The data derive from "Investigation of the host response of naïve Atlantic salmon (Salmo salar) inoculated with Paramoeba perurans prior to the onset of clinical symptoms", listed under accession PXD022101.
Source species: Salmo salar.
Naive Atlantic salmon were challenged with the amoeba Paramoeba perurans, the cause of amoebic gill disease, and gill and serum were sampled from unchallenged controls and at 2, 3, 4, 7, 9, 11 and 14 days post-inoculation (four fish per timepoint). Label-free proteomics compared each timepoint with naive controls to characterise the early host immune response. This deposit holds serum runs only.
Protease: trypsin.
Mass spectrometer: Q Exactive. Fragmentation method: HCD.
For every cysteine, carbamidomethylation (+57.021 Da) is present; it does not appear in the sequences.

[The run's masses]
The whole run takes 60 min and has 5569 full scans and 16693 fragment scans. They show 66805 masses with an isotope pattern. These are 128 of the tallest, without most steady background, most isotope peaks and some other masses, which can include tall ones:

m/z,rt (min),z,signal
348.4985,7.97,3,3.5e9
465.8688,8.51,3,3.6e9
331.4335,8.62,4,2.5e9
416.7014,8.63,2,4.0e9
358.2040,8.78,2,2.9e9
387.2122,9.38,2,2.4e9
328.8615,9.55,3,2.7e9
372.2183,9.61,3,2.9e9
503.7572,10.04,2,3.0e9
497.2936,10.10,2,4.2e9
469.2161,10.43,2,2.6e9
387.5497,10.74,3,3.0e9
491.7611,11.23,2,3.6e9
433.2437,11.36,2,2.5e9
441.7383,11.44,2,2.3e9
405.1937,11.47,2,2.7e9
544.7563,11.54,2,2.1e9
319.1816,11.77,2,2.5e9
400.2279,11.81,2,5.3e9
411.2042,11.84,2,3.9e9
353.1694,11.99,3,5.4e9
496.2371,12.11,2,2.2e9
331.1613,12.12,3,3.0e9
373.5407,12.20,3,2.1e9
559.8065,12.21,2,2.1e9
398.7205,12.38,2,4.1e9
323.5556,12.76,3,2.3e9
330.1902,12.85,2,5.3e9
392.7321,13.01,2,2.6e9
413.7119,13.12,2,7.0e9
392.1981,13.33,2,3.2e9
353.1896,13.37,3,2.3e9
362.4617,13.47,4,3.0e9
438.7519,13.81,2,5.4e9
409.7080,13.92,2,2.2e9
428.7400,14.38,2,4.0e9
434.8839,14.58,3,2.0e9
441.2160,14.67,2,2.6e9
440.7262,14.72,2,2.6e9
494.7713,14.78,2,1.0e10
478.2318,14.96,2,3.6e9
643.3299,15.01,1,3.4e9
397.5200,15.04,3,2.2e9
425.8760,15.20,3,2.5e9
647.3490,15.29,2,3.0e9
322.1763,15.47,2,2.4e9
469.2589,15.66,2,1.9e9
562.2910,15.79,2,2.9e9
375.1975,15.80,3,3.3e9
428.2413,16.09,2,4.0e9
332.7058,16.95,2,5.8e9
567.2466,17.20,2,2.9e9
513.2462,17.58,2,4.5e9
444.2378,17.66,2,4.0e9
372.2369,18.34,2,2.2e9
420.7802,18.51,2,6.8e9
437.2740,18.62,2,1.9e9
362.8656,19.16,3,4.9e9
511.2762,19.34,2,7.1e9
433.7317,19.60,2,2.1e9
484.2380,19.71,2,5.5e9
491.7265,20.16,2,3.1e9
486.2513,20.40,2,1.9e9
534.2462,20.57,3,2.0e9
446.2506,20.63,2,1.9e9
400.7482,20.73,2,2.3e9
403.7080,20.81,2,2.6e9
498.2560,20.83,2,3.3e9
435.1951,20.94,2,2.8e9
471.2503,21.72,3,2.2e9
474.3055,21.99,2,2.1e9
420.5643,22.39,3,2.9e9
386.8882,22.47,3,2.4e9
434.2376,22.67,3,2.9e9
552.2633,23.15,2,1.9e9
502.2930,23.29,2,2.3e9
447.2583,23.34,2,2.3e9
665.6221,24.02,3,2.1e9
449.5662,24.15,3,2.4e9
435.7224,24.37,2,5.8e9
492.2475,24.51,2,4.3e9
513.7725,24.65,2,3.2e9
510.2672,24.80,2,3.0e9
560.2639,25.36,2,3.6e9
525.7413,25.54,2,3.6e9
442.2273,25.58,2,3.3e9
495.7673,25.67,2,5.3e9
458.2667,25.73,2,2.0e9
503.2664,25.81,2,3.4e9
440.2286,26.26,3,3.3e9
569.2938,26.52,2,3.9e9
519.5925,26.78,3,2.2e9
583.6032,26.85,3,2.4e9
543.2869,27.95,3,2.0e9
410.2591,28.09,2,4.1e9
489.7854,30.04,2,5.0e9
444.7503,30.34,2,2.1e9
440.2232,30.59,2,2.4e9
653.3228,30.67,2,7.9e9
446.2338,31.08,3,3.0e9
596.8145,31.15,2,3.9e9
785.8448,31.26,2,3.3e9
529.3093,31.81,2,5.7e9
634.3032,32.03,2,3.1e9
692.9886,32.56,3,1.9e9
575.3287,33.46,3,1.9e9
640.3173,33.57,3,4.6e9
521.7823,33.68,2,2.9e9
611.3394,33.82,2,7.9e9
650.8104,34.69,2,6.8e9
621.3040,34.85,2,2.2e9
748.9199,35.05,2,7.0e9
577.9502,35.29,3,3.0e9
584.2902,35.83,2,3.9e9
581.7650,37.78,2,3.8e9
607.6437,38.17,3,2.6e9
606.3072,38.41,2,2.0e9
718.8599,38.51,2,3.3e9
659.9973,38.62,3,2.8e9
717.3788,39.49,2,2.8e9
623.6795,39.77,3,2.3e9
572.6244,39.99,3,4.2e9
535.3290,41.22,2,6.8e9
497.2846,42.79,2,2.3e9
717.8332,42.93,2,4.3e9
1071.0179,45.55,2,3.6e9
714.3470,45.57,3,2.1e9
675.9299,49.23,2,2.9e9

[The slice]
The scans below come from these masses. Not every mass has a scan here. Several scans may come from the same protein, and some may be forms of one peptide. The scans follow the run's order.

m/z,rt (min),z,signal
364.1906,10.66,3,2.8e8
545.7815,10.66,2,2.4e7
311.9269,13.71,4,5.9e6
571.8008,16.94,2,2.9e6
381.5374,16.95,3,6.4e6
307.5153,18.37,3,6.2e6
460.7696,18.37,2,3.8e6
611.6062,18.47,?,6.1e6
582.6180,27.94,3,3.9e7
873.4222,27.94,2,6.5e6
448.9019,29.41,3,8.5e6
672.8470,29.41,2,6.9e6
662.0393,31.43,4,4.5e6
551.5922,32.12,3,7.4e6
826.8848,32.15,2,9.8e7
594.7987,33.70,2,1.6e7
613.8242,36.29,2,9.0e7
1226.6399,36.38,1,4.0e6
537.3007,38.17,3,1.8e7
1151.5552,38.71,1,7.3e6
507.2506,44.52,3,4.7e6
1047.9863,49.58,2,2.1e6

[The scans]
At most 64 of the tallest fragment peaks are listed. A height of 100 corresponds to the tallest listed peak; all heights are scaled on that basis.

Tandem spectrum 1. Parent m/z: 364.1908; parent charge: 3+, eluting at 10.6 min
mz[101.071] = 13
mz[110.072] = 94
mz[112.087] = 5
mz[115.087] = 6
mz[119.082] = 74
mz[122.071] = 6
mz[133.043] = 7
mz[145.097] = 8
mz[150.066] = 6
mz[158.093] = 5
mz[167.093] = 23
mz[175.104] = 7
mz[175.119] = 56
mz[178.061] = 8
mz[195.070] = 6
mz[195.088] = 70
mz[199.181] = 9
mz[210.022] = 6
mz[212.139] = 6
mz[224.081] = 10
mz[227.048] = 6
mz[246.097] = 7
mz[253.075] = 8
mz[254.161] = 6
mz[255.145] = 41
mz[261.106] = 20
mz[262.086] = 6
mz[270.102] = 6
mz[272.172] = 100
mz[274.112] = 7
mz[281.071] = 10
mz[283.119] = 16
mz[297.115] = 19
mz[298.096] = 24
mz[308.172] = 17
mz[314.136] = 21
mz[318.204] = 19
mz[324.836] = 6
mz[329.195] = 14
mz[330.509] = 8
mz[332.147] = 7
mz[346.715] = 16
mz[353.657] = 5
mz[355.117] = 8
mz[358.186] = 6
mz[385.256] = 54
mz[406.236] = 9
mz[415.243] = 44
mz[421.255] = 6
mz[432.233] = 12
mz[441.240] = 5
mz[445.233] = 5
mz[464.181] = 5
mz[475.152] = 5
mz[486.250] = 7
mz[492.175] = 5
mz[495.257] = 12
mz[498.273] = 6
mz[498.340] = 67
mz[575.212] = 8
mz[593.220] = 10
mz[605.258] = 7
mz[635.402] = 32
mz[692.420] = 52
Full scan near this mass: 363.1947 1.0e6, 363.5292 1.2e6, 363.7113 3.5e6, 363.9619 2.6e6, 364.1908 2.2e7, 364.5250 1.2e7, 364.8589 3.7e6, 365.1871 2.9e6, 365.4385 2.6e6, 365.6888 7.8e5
Peak assignments: 175.12 is y1, 272.17 is y2, 385.26 is y3, 498.34 is y4, 635.40 is y5, 318.20 is y5 2+, 692.42 is y6, 346.72 is y6 2+, 415.24 is y7 2+, 495.26 is y8 2+, 330.51 is y8 3+, 262.09 is b2, 593.22 is b5, 297.12 is b5 2+, 353.66 is b6 2+, 158.09 is y1-NH3, 254.16 is y2-H2O, 255.15 is y2-NH3, 575.21 is b5-H2O, 358.19 is precursor-H2O 3+, 167.09 is HG-CO internal, 195.09 is HG internal, 270.10 is CH-CO internal, 298.10 is CH internal, 308.17 is GHL internal, 332.15 is HGH internal, 355.12 is CHG internal, 421.26 is GHLL internal, 445.23 is HGHL internal, 492.18 is CHGH internal, 110.07 is immonium H, 112.09 is immonium R-NH3, 133.04 is immonium C(cam)
Peptide: TCHGHLLPR
How sure: 99%
Close rivals: none
Source protein: NAD(P)(+)--arginine ADP-ribosyltransferase (LOC106602776, A0A1S3RFN6)

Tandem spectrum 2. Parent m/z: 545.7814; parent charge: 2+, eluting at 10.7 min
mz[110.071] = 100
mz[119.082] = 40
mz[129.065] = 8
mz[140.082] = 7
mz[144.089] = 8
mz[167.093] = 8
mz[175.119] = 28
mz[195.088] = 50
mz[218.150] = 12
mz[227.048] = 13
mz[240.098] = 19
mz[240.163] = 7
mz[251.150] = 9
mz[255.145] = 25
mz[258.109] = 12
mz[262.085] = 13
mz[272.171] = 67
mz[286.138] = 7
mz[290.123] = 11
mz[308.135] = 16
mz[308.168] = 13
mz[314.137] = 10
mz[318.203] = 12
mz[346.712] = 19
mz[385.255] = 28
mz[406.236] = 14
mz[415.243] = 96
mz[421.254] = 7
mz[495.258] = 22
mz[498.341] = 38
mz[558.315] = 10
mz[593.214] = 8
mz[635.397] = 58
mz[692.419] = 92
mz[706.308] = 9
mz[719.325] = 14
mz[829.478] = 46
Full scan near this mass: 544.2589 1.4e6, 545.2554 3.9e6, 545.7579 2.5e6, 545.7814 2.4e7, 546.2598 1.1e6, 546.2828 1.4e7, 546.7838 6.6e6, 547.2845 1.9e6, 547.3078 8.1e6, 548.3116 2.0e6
Same neutral mass as scan 1, at another charge and at about the same time. Recurring here: that scan's y3, y4, y5, y5 2+, y6, y6 2+, y7 2+ and y8 2+.
Peak assignments: 175.12 is y1, 272.17 is y2, 385.26 is y3, 498.34 is y4, 635.40 is y5, 318.20 is y5 2+, 692.42 is y6, 346.71 is y6 2+, 829.48 is y7, 415.24 is y7 2+, 495.26 is y8 2+, 262.09 is b2, 706.31 is b6, 255.15 is y2-NH3, 167.09 is HG-CO internal, 195.09 is HG internal, 251.15 is HL internal, 421.25 is GHLL internal, 110.07 is immonium H
Peptide: TCHGHLLPR
How sure: 99%
Close rivals: none
Source protein: NAD(P)(+)--arginine ADP-ribosyltransferase (LOC106602776, A0A1S3RFN6)

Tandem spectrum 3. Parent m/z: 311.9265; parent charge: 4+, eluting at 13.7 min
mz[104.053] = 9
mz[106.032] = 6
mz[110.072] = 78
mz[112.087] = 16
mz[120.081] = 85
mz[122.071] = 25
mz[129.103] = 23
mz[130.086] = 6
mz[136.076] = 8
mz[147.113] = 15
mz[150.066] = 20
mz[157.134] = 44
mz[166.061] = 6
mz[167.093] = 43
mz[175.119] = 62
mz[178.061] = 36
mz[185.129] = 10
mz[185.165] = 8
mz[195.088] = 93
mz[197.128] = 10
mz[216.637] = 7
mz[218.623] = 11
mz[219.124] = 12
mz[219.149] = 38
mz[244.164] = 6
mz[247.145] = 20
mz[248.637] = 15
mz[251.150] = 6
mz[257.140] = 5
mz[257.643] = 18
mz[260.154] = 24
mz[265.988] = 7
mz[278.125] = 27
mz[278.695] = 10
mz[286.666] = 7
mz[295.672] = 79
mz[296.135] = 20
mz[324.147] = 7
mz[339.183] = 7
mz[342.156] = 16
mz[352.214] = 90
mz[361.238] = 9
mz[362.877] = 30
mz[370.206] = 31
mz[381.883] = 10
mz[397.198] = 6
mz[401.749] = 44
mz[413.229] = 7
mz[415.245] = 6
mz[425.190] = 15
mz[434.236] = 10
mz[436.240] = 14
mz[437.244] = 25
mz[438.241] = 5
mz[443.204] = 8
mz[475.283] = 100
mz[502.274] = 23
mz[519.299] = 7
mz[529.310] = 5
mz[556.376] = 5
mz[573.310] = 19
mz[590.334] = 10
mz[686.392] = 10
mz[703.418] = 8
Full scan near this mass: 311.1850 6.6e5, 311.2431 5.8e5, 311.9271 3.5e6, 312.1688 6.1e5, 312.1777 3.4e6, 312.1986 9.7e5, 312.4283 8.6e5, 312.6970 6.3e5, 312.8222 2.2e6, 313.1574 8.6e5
Peak assignments: 175.12 is y1, 216.64 is y3 2+, 519.30 is y4, 260.15 is y4 2+, 590.33 is y5, 295.67 is y5 2+, 703.42 is y6, 352.21 is y6 2+, 401.75 is y7 2+, 475.28 is y8 2+, 362.88 is y9 3+, 381.88 is y10 3+, 296.14 is b3, 443.20 is b4, 415.25 is y3-NH3, 502.27 is y4-NH3, 251.15 is y4-H2O 2+, 573.31 is y5-NH3, 286.67 is y5-H2O 2+, 686.39 is y6-NH3, 278.13 is b3-H2O, 425.19 is b4-H2O, 157.13 is LA-CO internal, 167.09 is GH-CO internal, 185.13 is LA internal, 195.09 is GH internal, 219.15 is FV-CO internal, 247.15 is FV internal, 342.16 is GHF internal, 110.07 is immonium H, 112.09 is immonium R-NH3, 120.08 is immonium F
Peptide: TGHFVLASTRR
How sure: 99%
Close rivals: none
Source protein: NAD(P)(+)--arginine ADP-ribosyltransferase (LOC106602776, A0A1S3RFN6)

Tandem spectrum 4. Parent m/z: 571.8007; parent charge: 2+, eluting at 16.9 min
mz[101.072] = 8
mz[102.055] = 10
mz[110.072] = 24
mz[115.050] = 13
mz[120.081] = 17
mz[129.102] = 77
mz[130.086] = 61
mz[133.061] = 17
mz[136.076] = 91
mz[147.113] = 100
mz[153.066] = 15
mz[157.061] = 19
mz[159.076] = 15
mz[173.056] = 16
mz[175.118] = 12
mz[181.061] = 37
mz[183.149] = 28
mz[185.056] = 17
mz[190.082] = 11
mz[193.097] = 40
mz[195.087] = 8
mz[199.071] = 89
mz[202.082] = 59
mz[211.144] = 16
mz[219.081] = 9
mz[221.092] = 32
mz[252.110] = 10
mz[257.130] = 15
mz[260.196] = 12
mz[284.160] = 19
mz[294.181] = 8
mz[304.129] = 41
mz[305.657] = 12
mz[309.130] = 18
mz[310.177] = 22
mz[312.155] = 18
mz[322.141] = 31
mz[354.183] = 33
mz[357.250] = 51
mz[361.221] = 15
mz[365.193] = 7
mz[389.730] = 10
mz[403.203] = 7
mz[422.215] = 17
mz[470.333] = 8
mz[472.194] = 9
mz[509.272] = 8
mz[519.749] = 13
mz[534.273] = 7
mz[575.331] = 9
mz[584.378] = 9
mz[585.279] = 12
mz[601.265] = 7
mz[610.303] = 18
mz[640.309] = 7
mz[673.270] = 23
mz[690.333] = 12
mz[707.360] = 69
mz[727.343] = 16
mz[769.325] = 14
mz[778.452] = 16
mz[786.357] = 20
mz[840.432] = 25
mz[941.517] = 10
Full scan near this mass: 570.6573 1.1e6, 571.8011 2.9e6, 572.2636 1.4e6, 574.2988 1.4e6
Peak assignments: 147.11 is y1, 260.20 is y2, 357.25 is y3, 470.33 is y4, 584.38 is y5, 361.22 is y6 2+, 778.45 is y7, 389.73 is y7 2+, 941.52 is y8, 202.08 is b2, 673.27 is b6, 786.36 is b7, 129.10 is y1-H2O, 130.09 is y1-NH3, 185.06 is b2-NH3, 769.33 is b7-NH3, 309.13 is GHN internal, 365.19 is HNI internal, 422.22 is GHNI internal, 472.19 is NYGH internal, 110.07 is immonium H, 136.08 is immonium Y
Peptide: SNYGHNIPLK
How sure: 99%
Close rivals: none
Source protein: Proteasome subunit alpha type (PSA3, B5XGI9)

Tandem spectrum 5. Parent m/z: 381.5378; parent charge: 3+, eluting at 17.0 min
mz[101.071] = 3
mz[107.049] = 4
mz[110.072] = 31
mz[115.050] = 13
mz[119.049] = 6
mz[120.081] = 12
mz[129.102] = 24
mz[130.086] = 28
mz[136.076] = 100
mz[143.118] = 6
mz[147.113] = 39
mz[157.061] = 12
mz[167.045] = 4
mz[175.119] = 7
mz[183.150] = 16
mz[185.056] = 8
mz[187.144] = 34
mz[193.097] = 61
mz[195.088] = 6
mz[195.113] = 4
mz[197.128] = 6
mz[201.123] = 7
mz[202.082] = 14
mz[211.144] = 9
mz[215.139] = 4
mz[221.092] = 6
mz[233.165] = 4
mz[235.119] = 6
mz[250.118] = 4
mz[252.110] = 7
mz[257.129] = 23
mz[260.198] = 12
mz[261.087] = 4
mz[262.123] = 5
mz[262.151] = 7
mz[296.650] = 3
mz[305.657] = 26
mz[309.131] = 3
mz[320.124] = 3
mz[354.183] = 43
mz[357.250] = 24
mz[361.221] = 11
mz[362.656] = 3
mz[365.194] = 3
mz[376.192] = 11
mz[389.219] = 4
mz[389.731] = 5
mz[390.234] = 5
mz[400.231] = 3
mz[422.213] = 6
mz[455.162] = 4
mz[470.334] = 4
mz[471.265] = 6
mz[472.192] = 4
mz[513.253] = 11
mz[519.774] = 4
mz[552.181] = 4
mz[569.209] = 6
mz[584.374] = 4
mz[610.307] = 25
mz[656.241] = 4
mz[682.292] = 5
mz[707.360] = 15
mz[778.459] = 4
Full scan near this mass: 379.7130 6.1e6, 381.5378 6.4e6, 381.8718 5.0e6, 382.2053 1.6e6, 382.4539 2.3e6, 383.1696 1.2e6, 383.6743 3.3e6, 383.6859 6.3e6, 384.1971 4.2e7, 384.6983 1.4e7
Same neutral mass as scan 4, at another charge and at about the same time. The peaks in common include scan 4's y1, y2, y3, y4, y5, y6 2+, y7 and y7 2+.
Peak assignments: 147.11 is y1, 260.20 is y2, 357.25 is y3, 470.33 is y4, 584.37 is y5, 361.22 is y6 2+, 778.46 is y7, 389.73 is y7 2+, 471.27 is y8 2+, 202.08 is b2, 129.10 is y1-H2O, 130.09 is y1-NH3, 519.77 is y9-NH3 2+, 185.06 is b2-NH3, 656.24 is b6-NH3, 309.13 is GHN internal, 365.19 is HNI internal, 422.21 is GHNI internal, 472.19 is NYGH internal, 110.07 is immonium H, 136.08 is immonium Y, 390.23 is y7 2+ M+1
Peptide: SNYGHNIPLK
How sure: 99%
Close rivals: none
Source protein: Proteasome subunit alpha type (PSA3, B5XGI9)

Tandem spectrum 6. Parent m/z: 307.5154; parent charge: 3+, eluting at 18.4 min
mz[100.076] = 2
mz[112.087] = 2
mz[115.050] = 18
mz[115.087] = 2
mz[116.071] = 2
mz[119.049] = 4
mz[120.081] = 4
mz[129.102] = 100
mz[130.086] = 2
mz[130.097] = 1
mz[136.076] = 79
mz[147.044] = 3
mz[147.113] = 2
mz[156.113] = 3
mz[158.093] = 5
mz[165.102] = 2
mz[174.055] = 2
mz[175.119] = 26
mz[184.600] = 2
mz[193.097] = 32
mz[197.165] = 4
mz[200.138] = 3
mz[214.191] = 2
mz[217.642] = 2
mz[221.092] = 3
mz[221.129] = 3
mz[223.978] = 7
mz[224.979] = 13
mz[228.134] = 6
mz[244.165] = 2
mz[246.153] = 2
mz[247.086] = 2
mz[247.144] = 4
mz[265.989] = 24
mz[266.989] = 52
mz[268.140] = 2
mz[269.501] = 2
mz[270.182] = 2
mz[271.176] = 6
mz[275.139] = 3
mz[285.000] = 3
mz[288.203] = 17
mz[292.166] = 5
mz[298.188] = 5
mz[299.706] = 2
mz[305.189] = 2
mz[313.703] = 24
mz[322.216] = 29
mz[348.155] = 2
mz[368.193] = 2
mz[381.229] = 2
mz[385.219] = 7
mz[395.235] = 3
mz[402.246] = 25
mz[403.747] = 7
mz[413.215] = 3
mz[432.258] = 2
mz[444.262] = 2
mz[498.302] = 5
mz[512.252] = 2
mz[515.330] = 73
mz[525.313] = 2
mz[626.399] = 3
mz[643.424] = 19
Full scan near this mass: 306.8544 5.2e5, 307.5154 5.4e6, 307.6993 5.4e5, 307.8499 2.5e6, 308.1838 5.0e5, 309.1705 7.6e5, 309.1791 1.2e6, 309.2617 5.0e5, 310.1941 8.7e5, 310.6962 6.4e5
Peak assignments: 175.12 is y1, 288.20 is y2, 402.25 is y3, 515.33 is y4, 643.42 is y5, 322.22 is y5 2+, 403.75 is y6 2+, 269.50 is y6 3+, 432.26 is y7 2+, 115.05 is b2, 158.09 is y1-NH3, 271.18 is y2-NH3, 385.22 is y3-NH3, 498.30 is y4-NH3, 626.40 is y5-NH3, 313.70 is y5-NH3 2+, 395.24 is y6-NH3 2+, 193.10 is GY-CO internal, 200.14 is LN-CO internal, 221.09 is GY internal, 228.13 is LN internal, 292.17 is YK internal, 112.09 is immonium R-NH3, 136.08 is immonium Y
Peptide: GGYKLNIR
How sure: 99%
Close rivals: none
Source protein: Pentraxin family member (CRP, B5X672)

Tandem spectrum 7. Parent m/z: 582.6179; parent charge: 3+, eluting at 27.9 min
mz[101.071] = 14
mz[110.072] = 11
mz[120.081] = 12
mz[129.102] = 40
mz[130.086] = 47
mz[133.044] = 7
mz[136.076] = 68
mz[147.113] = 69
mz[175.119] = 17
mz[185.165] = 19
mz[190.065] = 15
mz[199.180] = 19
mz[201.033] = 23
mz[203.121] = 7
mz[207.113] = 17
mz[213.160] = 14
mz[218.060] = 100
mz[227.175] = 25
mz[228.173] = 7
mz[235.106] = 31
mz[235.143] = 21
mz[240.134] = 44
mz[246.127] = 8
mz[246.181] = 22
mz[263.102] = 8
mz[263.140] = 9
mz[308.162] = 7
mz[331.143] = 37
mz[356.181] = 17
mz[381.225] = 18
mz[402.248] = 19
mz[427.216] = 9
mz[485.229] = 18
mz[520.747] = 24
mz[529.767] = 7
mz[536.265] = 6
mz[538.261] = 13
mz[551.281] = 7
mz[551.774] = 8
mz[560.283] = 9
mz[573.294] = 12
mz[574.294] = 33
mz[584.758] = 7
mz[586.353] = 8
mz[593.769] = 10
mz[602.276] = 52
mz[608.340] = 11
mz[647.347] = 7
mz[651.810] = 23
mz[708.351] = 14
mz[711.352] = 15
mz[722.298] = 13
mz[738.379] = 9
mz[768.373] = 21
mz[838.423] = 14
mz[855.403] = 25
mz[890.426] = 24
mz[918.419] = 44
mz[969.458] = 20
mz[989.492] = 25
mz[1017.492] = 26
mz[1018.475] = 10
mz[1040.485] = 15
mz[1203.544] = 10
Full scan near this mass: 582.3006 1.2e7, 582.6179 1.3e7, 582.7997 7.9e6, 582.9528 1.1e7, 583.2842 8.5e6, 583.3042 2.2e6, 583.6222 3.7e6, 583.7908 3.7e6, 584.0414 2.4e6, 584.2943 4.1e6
Peak assignments: 175.12 is y1, 402.25 is y3, 574.29 is y5, 711.35 is y6, 356.18 is y6 2+, 768.37 is y7, 855.40 is y8, 969.46 is y9, 485.23 is y9 2+, 1040.49 is y10, 520.75 is y10 2+, 1203.54 is y11, 602.28 is y11 2+, 651.81 is y12 2+, 708.35 is y13 2+, 218.06 is b2, 331.14 is b3, 593.77 is y11-NH3 2+, 1017.49 is b10-H2O, 1018.48 is b10-NH3, 190.07 is a2, 185.17 is LV-CO internal, 199.18 is LL-CO internal, 207.11 is YA-CO internal, 213.16 is LV internal, 227.18 is LL internal, 235.11 is YA internal, 235.14 is VY-CO internal, 263.14 is VY internal, 110.07 is immonium H, 133.04 is immonium C(cam), 136.08 is immonium Y
Peptide: GCLLVYANSGHGDNLR
How sure: 99%
Close rivals: none
Source protein: NAD(P)(+)--arginine ADP-ribosyltransferase (LOC106602776, A0A1S3RFN6)

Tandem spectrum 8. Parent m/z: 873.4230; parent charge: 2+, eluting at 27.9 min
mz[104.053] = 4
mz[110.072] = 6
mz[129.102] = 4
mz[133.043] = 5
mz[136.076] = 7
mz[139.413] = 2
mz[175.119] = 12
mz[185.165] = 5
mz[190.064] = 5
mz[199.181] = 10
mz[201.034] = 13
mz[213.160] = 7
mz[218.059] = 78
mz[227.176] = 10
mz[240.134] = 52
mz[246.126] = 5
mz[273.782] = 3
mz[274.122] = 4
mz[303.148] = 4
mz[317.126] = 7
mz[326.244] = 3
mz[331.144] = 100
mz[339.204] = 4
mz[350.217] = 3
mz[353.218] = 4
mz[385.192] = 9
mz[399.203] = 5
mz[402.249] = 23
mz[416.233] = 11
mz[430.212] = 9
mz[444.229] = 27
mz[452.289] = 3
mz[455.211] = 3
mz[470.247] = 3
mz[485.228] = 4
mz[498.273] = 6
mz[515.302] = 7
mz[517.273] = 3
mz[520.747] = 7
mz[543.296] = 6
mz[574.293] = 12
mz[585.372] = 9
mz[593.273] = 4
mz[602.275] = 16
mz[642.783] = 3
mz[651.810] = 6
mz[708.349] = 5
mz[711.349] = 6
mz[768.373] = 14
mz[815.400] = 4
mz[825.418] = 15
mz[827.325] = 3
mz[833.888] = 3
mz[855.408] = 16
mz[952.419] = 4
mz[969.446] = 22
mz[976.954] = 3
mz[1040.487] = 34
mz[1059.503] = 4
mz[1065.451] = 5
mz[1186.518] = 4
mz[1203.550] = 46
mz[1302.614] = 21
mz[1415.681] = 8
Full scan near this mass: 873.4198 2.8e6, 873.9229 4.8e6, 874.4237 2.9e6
The same neutral mass as scan 7, at another charge and at about the same time. The peaks in common include that scan's y9, y9 2+, y10, y10 2+, y11, y11 2+, y12 2+ and y13 2+.
Peak assignments: 175.12 is y1, 402.25 is y3, 517.27 is y4, 574.29 is y5, 711.35 is y6, 768.37 is y7, 855.41 is y8, 969.45 is y9, 485.23 is y9 2+, 1040.49 is y10, 520.75 is y10 2+, 1203.55 is y11, 602.28 is y11 2+, 1302.61 is y12, 651.81 is y12 2+, 708.35 is y13 2+, 218.06 is b2, 331.14 is b3, 444.23 is b4, 543.30 is b5, 952.42 is y9-NH3, 1186.52 is y11-NH3, 593.27 is y11-H2O 2+, 190.06 is a2, 303.15 is a3, 416.23 is a4, 515.30 is a5, 185.17 is LV-CO internal, 199.18 is LL-CO internal, 213.16 is LV internal, 227.18 is LL internal, 246.13 is CL-CO internal, 274.12 is CL internal, 326.24 is LLV internal, 110.07 is immonium H, 133.04 is immonium C(cam), 136.08 is immonium Y
Peptide: GCLLVYANSGHGDNLR
How sure: 99%
Close rivals: none
Source protein: NAD(P)(+)--arginine ADP-ribosyltransferase (LOC106602776, A0A1S3RFN6)

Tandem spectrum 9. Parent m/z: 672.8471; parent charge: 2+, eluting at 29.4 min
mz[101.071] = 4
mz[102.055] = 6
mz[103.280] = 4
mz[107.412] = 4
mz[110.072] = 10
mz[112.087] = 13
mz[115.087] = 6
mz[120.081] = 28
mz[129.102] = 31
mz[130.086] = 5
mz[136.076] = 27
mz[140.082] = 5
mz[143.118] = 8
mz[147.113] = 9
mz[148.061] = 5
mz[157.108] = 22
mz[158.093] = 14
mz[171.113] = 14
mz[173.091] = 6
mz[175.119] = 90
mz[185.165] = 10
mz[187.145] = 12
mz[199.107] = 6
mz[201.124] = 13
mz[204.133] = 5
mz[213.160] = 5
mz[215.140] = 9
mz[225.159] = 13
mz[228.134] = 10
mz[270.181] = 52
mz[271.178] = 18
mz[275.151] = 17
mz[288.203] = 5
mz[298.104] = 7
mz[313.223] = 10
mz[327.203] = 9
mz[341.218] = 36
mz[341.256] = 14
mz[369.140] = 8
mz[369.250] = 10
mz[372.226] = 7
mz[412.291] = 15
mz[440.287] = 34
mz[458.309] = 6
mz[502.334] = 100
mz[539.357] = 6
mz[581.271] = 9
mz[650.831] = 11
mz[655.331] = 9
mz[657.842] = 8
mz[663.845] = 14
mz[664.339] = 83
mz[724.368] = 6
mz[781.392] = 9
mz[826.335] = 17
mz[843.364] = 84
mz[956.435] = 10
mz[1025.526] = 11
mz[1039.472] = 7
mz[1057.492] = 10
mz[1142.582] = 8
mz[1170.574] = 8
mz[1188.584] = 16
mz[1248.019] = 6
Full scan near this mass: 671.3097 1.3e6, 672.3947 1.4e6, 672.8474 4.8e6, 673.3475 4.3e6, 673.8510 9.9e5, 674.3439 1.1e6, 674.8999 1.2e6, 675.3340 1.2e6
Peak assignments: 175.12 is y1, 288.20 is y2, 502.33 is y4, 1025.53 is y9, 1188.58 is y10, 581.27 is b5, 843.36 is b7, 1057.49 is b9, 1170.57 is b10, 157.11 is y1-H2O, 158.09 is y1-NH3, 271.18 is y2-NH3, 372.23 is y3-NH3, 826.34 is b7-NH3, 1039.47 is b9-H2O, 1142.58 is a10, 663.85 is precursor-H2O 2+, 664.34 is precursor-NH3 2+, 187.15 is LT-CO internal, 215.14 is LT internal, 112.09 is immonium R-NH3, 120.08 is immonium F, 136.08 is immonium Y
Peptide: RYSSSFDLTIR
How sure: 99%
Close rivals: none
Source protein: NAD(P)(+)--arginine ADP-ribosyltransferase (LOC106602776, A0A1S3RFN6)

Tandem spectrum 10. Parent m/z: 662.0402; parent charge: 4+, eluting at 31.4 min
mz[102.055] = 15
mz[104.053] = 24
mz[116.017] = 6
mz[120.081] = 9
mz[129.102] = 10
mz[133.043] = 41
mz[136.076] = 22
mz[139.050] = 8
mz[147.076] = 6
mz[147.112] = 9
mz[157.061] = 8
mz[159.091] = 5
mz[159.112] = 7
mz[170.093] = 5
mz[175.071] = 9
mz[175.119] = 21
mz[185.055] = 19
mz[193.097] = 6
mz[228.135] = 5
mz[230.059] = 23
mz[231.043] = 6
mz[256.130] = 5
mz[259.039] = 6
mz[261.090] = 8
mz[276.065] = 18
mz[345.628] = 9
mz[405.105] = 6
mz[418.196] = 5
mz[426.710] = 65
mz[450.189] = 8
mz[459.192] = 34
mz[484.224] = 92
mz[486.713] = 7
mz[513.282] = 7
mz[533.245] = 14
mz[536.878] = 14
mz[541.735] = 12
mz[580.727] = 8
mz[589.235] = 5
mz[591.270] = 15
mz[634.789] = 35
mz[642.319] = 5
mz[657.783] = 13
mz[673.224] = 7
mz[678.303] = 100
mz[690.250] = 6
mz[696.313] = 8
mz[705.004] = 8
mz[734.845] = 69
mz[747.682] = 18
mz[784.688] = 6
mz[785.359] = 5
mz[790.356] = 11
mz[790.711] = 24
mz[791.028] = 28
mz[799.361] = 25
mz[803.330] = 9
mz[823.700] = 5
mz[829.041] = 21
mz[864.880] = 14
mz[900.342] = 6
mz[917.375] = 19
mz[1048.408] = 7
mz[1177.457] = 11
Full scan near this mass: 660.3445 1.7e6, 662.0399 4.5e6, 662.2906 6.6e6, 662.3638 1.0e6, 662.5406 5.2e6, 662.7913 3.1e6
Peak assignments: 175.12 is y1, 533.25 is y4, 696.31 is y5, 426.71 is y6 2+, 484.22 is y7 2+, 541.74 is y8 2+, 591.27 is y9 2+, 634.79 is y10 2+, 678.30 is y11 2+, 734.85 is y12 2+, 799.36 is y13 2+, 864.88 is y14 2+, 747.68 is y18 3+, 829.04 is y20 3+, 276.07 is b2, 405.11 is b3, 690.25 is b5, 345.63 is b5 2+, 803.33 is b6, 917.38 is b7, 459.19 is b7 2+, 1048.41 is b8, 1177.46 is b9, 589.24 is b9 2+, 418.20 is y6-NH3 2+, 790.36 is y13-H2O 2+, 673.22 is b5-NH3, 900.34 is b7-NH3, 450.19 is b7-H2O 2+, 580.73 is b9-NH3 2+, 133.04 is a1, 657.78 is precursor-NH3 4+, 147.08 is SS-CO internal, 157.06 is SS-H2O internal, 175.07 is SS internal, 228.14 is LN internal, 261.09 is ME internal, 102.06 is immonium E, 104.05 is immonium M, 136.08 is immonium Y
Peptide: CDEERLNMELSSVDDRYPTCR
How sure: 99%
Close rivals: none
Source protein: NAD(P)(+)--arginine ADP-ribosyltransferase (LOC106602776, A0A1S3RFN6)

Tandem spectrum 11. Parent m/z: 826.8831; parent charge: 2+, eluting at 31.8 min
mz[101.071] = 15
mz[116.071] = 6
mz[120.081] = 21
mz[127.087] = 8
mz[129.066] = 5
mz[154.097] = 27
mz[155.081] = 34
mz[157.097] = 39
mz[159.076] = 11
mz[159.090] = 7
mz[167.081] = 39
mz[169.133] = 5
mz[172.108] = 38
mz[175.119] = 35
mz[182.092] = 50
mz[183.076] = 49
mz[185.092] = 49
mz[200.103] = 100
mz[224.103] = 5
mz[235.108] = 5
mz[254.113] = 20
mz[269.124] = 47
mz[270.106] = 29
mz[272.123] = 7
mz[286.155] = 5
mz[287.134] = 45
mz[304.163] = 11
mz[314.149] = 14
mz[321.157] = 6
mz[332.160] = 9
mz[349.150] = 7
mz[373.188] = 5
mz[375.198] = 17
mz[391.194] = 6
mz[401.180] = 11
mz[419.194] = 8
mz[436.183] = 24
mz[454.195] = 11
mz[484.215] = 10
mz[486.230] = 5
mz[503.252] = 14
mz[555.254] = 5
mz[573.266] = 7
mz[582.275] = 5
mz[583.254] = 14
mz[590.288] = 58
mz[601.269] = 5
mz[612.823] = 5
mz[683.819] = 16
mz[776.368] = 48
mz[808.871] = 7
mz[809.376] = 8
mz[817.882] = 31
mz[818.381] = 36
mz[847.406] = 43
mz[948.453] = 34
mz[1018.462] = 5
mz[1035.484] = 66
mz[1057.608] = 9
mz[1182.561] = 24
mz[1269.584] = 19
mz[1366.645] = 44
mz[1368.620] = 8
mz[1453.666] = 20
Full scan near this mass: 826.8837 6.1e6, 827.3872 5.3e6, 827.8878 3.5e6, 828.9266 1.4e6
Peak assignments: 175.12 is y1, 304.16 is y2, 375.20 is y3, 503.25 is y4, 590.29 is y5, 776.37 is y6, 847.41 is y7, 948.45 is y8, 1035.48 is y9, 1182.56 is y10, 1269.58 is y11, 1366.65 is y12, 683.82 is y12 2+, 1453.67 is y13, 200.10 is b2, 287.13 is b3, 486.23 is y4-NH3, 573.27 is y5-NH3, 1018.46 is y9-NH3, 182.09 is b2-H2O, 183.08 is b2-NH3, 269.12 is b3-H2O, 270.11 is b3-NH3, 454.20 is b5-NH3, 101.07 is a1, 172.11 is a2, 817.88 is precursor-H2O 2+, 157.10 is SP-CO internal, 159.08 is AS internal, 167.08 is SP-H2O internal, 185.09 is SP internal, 235.11 is SF internal, 254.11 is SPS-H2O internal, 272.12 is SPS internal, 314.15 is PSF-H2O internal, 332.16 is PSF internal, 419.19 is SPSF internal, 120.08 is immonium F, 159.09 is immonium W, 818.38 is precursor-H2O 2+ M+1
Peptide: QASPSFSTAWSQAER
How sure: 99%
Close rivals: none
Source protein: NAD(P)(+)--arginine ADP-ribosyltransferase (LOC106602776, A0A1S3RFN6)

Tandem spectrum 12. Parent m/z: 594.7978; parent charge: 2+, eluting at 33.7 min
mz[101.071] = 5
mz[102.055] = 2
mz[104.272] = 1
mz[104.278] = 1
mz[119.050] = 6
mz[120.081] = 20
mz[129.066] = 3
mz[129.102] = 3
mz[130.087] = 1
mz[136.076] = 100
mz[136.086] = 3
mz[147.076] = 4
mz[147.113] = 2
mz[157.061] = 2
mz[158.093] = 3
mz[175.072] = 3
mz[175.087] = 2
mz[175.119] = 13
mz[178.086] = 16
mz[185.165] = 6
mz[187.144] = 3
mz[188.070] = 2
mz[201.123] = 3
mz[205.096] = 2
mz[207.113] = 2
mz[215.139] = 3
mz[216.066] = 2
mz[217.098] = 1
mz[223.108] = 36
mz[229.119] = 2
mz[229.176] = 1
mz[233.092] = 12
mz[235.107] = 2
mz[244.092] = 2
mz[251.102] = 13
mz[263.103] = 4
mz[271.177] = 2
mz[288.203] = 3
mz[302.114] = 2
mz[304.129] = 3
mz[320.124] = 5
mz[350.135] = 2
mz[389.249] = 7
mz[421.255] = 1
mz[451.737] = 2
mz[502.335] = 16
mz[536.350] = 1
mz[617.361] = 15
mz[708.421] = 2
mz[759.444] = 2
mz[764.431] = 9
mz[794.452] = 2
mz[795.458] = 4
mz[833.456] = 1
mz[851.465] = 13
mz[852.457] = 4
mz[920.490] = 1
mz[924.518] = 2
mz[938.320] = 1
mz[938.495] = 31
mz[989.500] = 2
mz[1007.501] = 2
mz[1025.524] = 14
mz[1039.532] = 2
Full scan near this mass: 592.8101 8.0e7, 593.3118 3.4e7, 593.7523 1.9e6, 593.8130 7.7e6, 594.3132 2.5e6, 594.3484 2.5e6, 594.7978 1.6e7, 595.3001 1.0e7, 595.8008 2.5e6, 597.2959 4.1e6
Compared with scan 9, this peptide measures about 156.10 Da lighter. The peaks in common include that scan's y1, y2, y4 and y9.
Peak assignments: 175.12 is y1, 288.20 is y2, 389.25 is y3, 502.34 is y4, 617.36 is y5, 764.43 is y6, 851.47 is y7, 938.50 is y8, 1025.52 is y9, 251.10 is b2, 158.09 is y1-NH3, 271.18 is y2-NH3, 833.46 is y7-H2O, 920.49 is y8-H2O, 233.09 is b2-H2O, 320.12 is b3-H2O, 223.11 is a2, 147.08 is SS-CO internal, 157.06 is SS-H2O internal, 175.07 is SS internal, 187.14 is LT-CO internal, 201.12 is DL-CO internal, 207.11 is SF-CO internal, 215.14 is LT internal, 217.10 is SF-H2O internal, 229.12 is DL internal, 235.11 is SF internal, 263.10 is FD internal, 350.14 is SFD internal, 120.08 is immonium F, 136.08 is immonium Y
Peptide: YSSSFDLTIR
How sure: 99%
Close rivals: none
Source protein: NAD(P)(+)--arginine ADP-ribosyltransferase (LOC106602776, A0A1S3RFN6)

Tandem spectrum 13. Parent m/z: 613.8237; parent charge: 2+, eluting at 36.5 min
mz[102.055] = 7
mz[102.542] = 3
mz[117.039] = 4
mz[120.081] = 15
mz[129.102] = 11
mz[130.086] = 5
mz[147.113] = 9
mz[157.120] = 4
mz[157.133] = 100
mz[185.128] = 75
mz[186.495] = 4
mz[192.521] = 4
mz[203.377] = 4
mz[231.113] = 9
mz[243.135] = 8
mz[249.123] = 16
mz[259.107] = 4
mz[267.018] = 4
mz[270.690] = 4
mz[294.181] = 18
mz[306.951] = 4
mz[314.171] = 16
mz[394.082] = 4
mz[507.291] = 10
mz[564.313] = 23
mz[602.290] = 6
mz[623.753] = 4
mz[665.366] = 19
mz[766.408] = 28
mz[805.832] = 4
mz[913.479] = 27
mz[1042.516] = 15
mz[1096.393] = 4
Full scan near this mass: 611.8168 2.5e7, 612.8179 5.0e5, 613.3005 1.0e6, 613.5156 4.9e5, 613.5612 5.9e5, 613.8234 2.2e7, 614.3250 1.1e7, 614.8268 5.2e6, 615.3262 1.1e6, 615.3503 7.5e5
Peak assignments: 147.11 is y1, 294.18 is y2, 507.29 is y5, 564.31 is y6, 665.37 is y7, 766.41 is y8, 913.48 is y9, 1042.52 is y10, 185.13 is b2, 314.17 is b3, 129.10 is y1-H2O, 130.09 is y1-NH3, 157.13 is a2, 231.11 is FT-H2O internal, 243.14 is LE internal, 249.12 is FT internal, 102.06 is immonium E, 120.08 is immonium F
Peptide: ALEFTTGGGVFK
How sure: 99%
Close rivals: none
Source protein: Pentraxin family member (CRP, B5X672)

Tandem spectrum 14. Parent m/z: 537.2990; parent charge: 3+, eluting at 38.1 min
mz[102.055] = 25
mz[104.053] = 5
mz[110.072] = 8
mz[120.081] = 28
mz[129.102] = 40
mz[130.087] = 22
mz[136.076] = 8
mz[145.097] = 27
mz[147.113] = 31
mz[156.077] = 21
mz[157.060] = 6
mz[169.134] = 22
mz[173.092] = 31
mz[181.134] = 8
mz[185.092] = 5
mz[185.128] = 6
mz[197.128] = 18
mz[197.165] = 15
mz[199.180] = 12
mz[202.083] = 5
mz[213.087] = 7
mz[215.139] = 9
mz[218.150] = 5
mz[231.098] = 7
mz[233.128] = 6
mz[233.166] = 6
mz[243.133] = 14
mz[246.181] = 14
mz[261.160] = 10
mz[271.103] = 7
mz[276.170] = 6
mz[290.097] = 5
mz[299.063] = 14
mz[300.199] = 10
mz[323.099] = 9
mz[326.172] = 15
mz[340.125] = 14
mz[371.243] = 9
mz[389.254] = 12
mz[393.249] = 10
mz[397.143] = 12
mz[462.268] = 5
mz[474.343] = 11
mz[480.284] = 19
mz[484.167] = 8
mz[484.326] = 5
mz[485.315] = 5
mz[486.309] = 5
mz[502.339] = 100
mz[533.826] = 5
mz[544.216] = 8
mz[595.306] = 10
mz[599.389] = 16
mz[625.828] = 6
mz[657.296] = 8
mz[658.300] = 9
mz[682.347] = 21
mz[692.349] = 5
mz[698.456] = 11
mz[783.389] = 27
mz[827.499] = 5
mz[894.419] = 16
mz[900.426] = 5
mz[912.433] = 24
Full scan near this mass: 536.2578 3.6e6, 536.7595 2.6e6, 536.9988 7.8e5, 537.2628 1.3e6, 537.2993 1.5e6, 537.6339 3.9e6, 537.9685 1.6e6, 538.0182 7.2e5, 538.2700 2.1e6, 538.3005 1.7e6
Peak assignments: 147.11 is y1, 246.18 is y2, 393.25 is y3, 197.13 is y3 2+, 480.28 is y4, 595.31 is y5, 682.35 is y6, 783.39 is y7, 912.43 is y8, 276.17 is b2, 389.25 is b3, 502.34 is b4, 599.39 is b5, 300.20 is b5 2+, 698.46 is b6, 827.50 is b7, 129.10 is y1-H2O, 130.09 is y1-NH3, 462.27 is y4-H2O, 894.42 is y8-H2O, 371.24 is b3-H2O, 484.33 is b4-H2O, 485.32 is b4-NH3, 474.34 is a4, 213.09 is ET-H2O internal, 231.10 is ET internal, 233.17 is FI-CO internal, 261.16 is FI internal, 290.10 is SDS internal, 326.17 is PVE internal, 102.06 is immonium E, 120.08 is immonium F
Peptide: KFIIPVETSDSFVK
How sure: 99%
Close rivals: none
Source protein: Pentraxin family member (CRP, B5X672)

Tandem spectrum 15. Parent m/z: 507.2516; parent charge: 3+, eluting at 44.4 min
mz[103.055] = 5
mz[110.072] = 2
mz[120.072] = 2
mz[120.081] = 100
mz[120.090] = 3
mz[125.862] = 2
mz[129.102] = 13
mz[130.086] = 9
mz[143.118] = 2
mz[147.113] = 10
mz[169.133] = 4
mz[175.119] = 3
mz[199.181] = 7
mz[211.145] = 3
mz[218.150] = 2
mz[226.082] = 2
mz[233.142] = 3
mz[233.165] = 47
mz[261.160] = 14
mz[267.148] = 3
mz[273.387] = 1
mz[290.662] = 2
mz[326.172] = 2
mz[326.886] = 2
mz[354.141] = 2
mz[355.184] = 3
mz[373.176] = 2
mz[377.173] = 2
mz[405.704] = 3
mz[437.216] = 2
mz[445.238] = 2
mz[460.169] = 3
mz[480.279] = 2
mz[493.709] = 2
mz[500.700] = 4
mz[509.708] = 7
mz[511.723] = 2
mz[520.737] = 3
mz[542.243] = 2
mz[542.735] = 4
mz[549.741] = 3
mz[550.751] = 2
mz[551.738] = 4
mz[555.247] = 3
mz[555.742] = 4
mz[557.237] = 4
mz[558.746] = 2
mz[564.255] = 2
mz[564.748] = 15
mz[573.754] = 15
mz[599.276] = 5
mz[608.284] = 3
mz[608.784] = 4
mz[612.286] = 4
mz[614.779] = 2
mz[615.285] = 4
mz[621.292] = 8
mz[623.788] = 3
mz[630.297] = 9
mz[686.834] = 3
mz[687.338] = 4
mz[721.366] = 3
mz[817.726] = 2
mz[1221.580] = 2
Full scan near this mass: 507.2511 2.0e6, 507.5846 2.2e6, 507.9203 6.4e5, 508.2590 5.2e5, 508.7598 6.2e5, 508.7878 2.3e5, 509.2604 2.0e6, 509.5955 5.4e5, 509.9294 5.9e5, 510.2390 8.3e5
Peak assignments: 147.11 is y1, 480.28 is y4, 573.75 is y10 2+, 630.30 is y11 2+, 686.83 is y12 2+, 261.16 is b2, 129.10 is y1-H2O, 130.09 is y1-NH3, 564.75 is y10-H2O 2+, 621.29 is y11-H2O 2+, 233.17 is a2, 211.15 is IP internal, 120.08 is immonium F, 687.34 is y12 2+ M+1
Peptide: FIIPVETSDSFVK with a potassium ion in place of a proton (+37.956 Da); the site is not settled
How sure: 40%
Close rivals: none
Source protein: Pentraxin family member (CRP, B5X672), if the peptide is right

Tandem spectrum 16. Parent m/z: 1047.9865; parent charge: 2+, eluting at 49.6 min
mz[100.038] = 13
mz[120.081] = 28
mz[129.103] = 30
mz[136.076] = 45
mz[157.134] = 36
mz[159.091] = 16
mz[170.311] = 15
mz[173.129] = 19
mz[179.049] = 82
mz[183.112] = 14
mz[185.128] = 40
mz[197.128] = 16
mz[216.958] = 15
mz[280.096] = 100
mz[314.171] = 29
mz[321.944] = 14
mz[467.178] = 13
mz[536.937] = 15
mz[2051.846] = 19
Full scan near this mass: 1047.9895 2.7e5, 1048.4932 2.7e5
Peak assignments: 179.05 is y1, 280.10 is y2, 185.13 is b2, 314.17 is b3, 157.13 is a2, 467.18 is SDYT internal, 120.08 is immonium F, 136.08 is immonium Y
Peptide: ALEFTTGGGVFKEISDYTC
How sure: 60%
Close rivals: none
Source protein: Pentraxin family member (CRP, B5X672), if the peptide is right

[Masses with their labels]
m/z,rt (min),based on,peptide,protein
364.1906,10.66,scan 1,TCHGHLLPR,NAD(P)(+)--arginine ADP-ribosyltransferase (A0A1S3RFN6)
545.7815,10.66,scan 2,TCHGHLLPR,NAD(P)(+)--arginine ADP-ribosyltransferase (A0A1S3RFN6)
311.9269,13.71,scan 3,TGHFVLASTRR,NAD(P)(+)--arginine ADP-ribosyltransferase (A0A1S3RFN6)
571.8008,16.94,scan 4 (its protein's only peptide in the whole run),SNYGHNIPLK,PSA3 (rests on one peptide)
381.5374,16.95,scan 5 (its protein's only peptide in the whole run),SNYGHNIPLK,PSA3 (rests on one peptide)
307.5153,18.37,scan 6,GGYKLNIR,CRP
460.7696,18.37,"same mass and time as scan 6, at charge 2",GGYKLNIR,CRP
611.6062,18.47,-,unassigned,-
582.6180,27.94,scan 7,GCLLVYANSGHGDNLR,NAD(P)(+)--arginine ADP-ribosyltransferase (A0A1S3RFN6)
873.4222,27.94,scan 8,GCLLVYANSGHGDNLR,NAD(P)(+)--arginine ADP-ribosyltransferase (A0A1S3RFN6)
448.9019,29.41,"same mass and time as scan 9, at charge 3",RYSSSFDLTIR,NAD(P)(+)--arginine ADP-ribosyltransferase (A0A1S3RFN6)
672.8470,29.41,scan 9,RYSSSFDLTIR,NAD(P)(+)--arginine ADP-ribosyltransferase (A0A1S3RFN6)
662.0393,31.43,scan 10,CDEERLNMELSSVDDRYPTCR,NAD(P)(+)--arginine ADP-ribosyltransferase (A0A1S3RFN6)
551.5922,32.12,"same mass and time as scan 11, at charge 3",QASPSFSTAWSQAER,NAD(P)(+)--arginine ADP-ribosyltransferase (A0A1S3RFN6)
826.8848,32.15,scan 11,QASPSFSTAWSQAER,NAD(P)(+)--arginine ADP-ribosyltransferase (A0A1S3RFN6)
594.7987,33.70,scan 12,YSSSFDLTIR,NAD(P)(+)--arginine ADP-ribosyltransferase (A0A1S3RFN6)
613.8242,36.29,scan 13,ALEFTTGGGVFK,CRP
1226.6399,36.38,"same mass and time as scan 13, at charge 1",ALEFTTGGGVFK,CRP
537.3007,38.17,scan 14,KFIIPVETSDSFVK,CRP
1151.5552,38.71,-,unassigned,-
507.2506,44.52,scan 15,FIIPVETSDSFVK with a potassium ion in place of a proton (+37.956 Da) (unlocalised) (only a guess),"CRP, if the peptide is right"
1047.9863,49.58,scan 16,ALEFTTGGGVFKEISDYTC (uncertain),"CRP, if the peptide is right"

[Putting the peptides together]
- Scans 1, 2, 3, 7, 8, 9, 10, 11 and 12: 7 peptides of NAD(P)(+)--arginine ADP-ribosyltransferase (LOC106602776, A0A1S3RFN6). These scans cover residues 27-47, 65-79, 158-173 and 182-211 of its 272 residues.
- Scans 6, 13 and 14: 3 peptides of Pentraxin family member (CRP, B5X672). These scans cover residues 32-45, 93-100 and 213-224 of its 231 residues. Scans 15 and 16 may belong here too.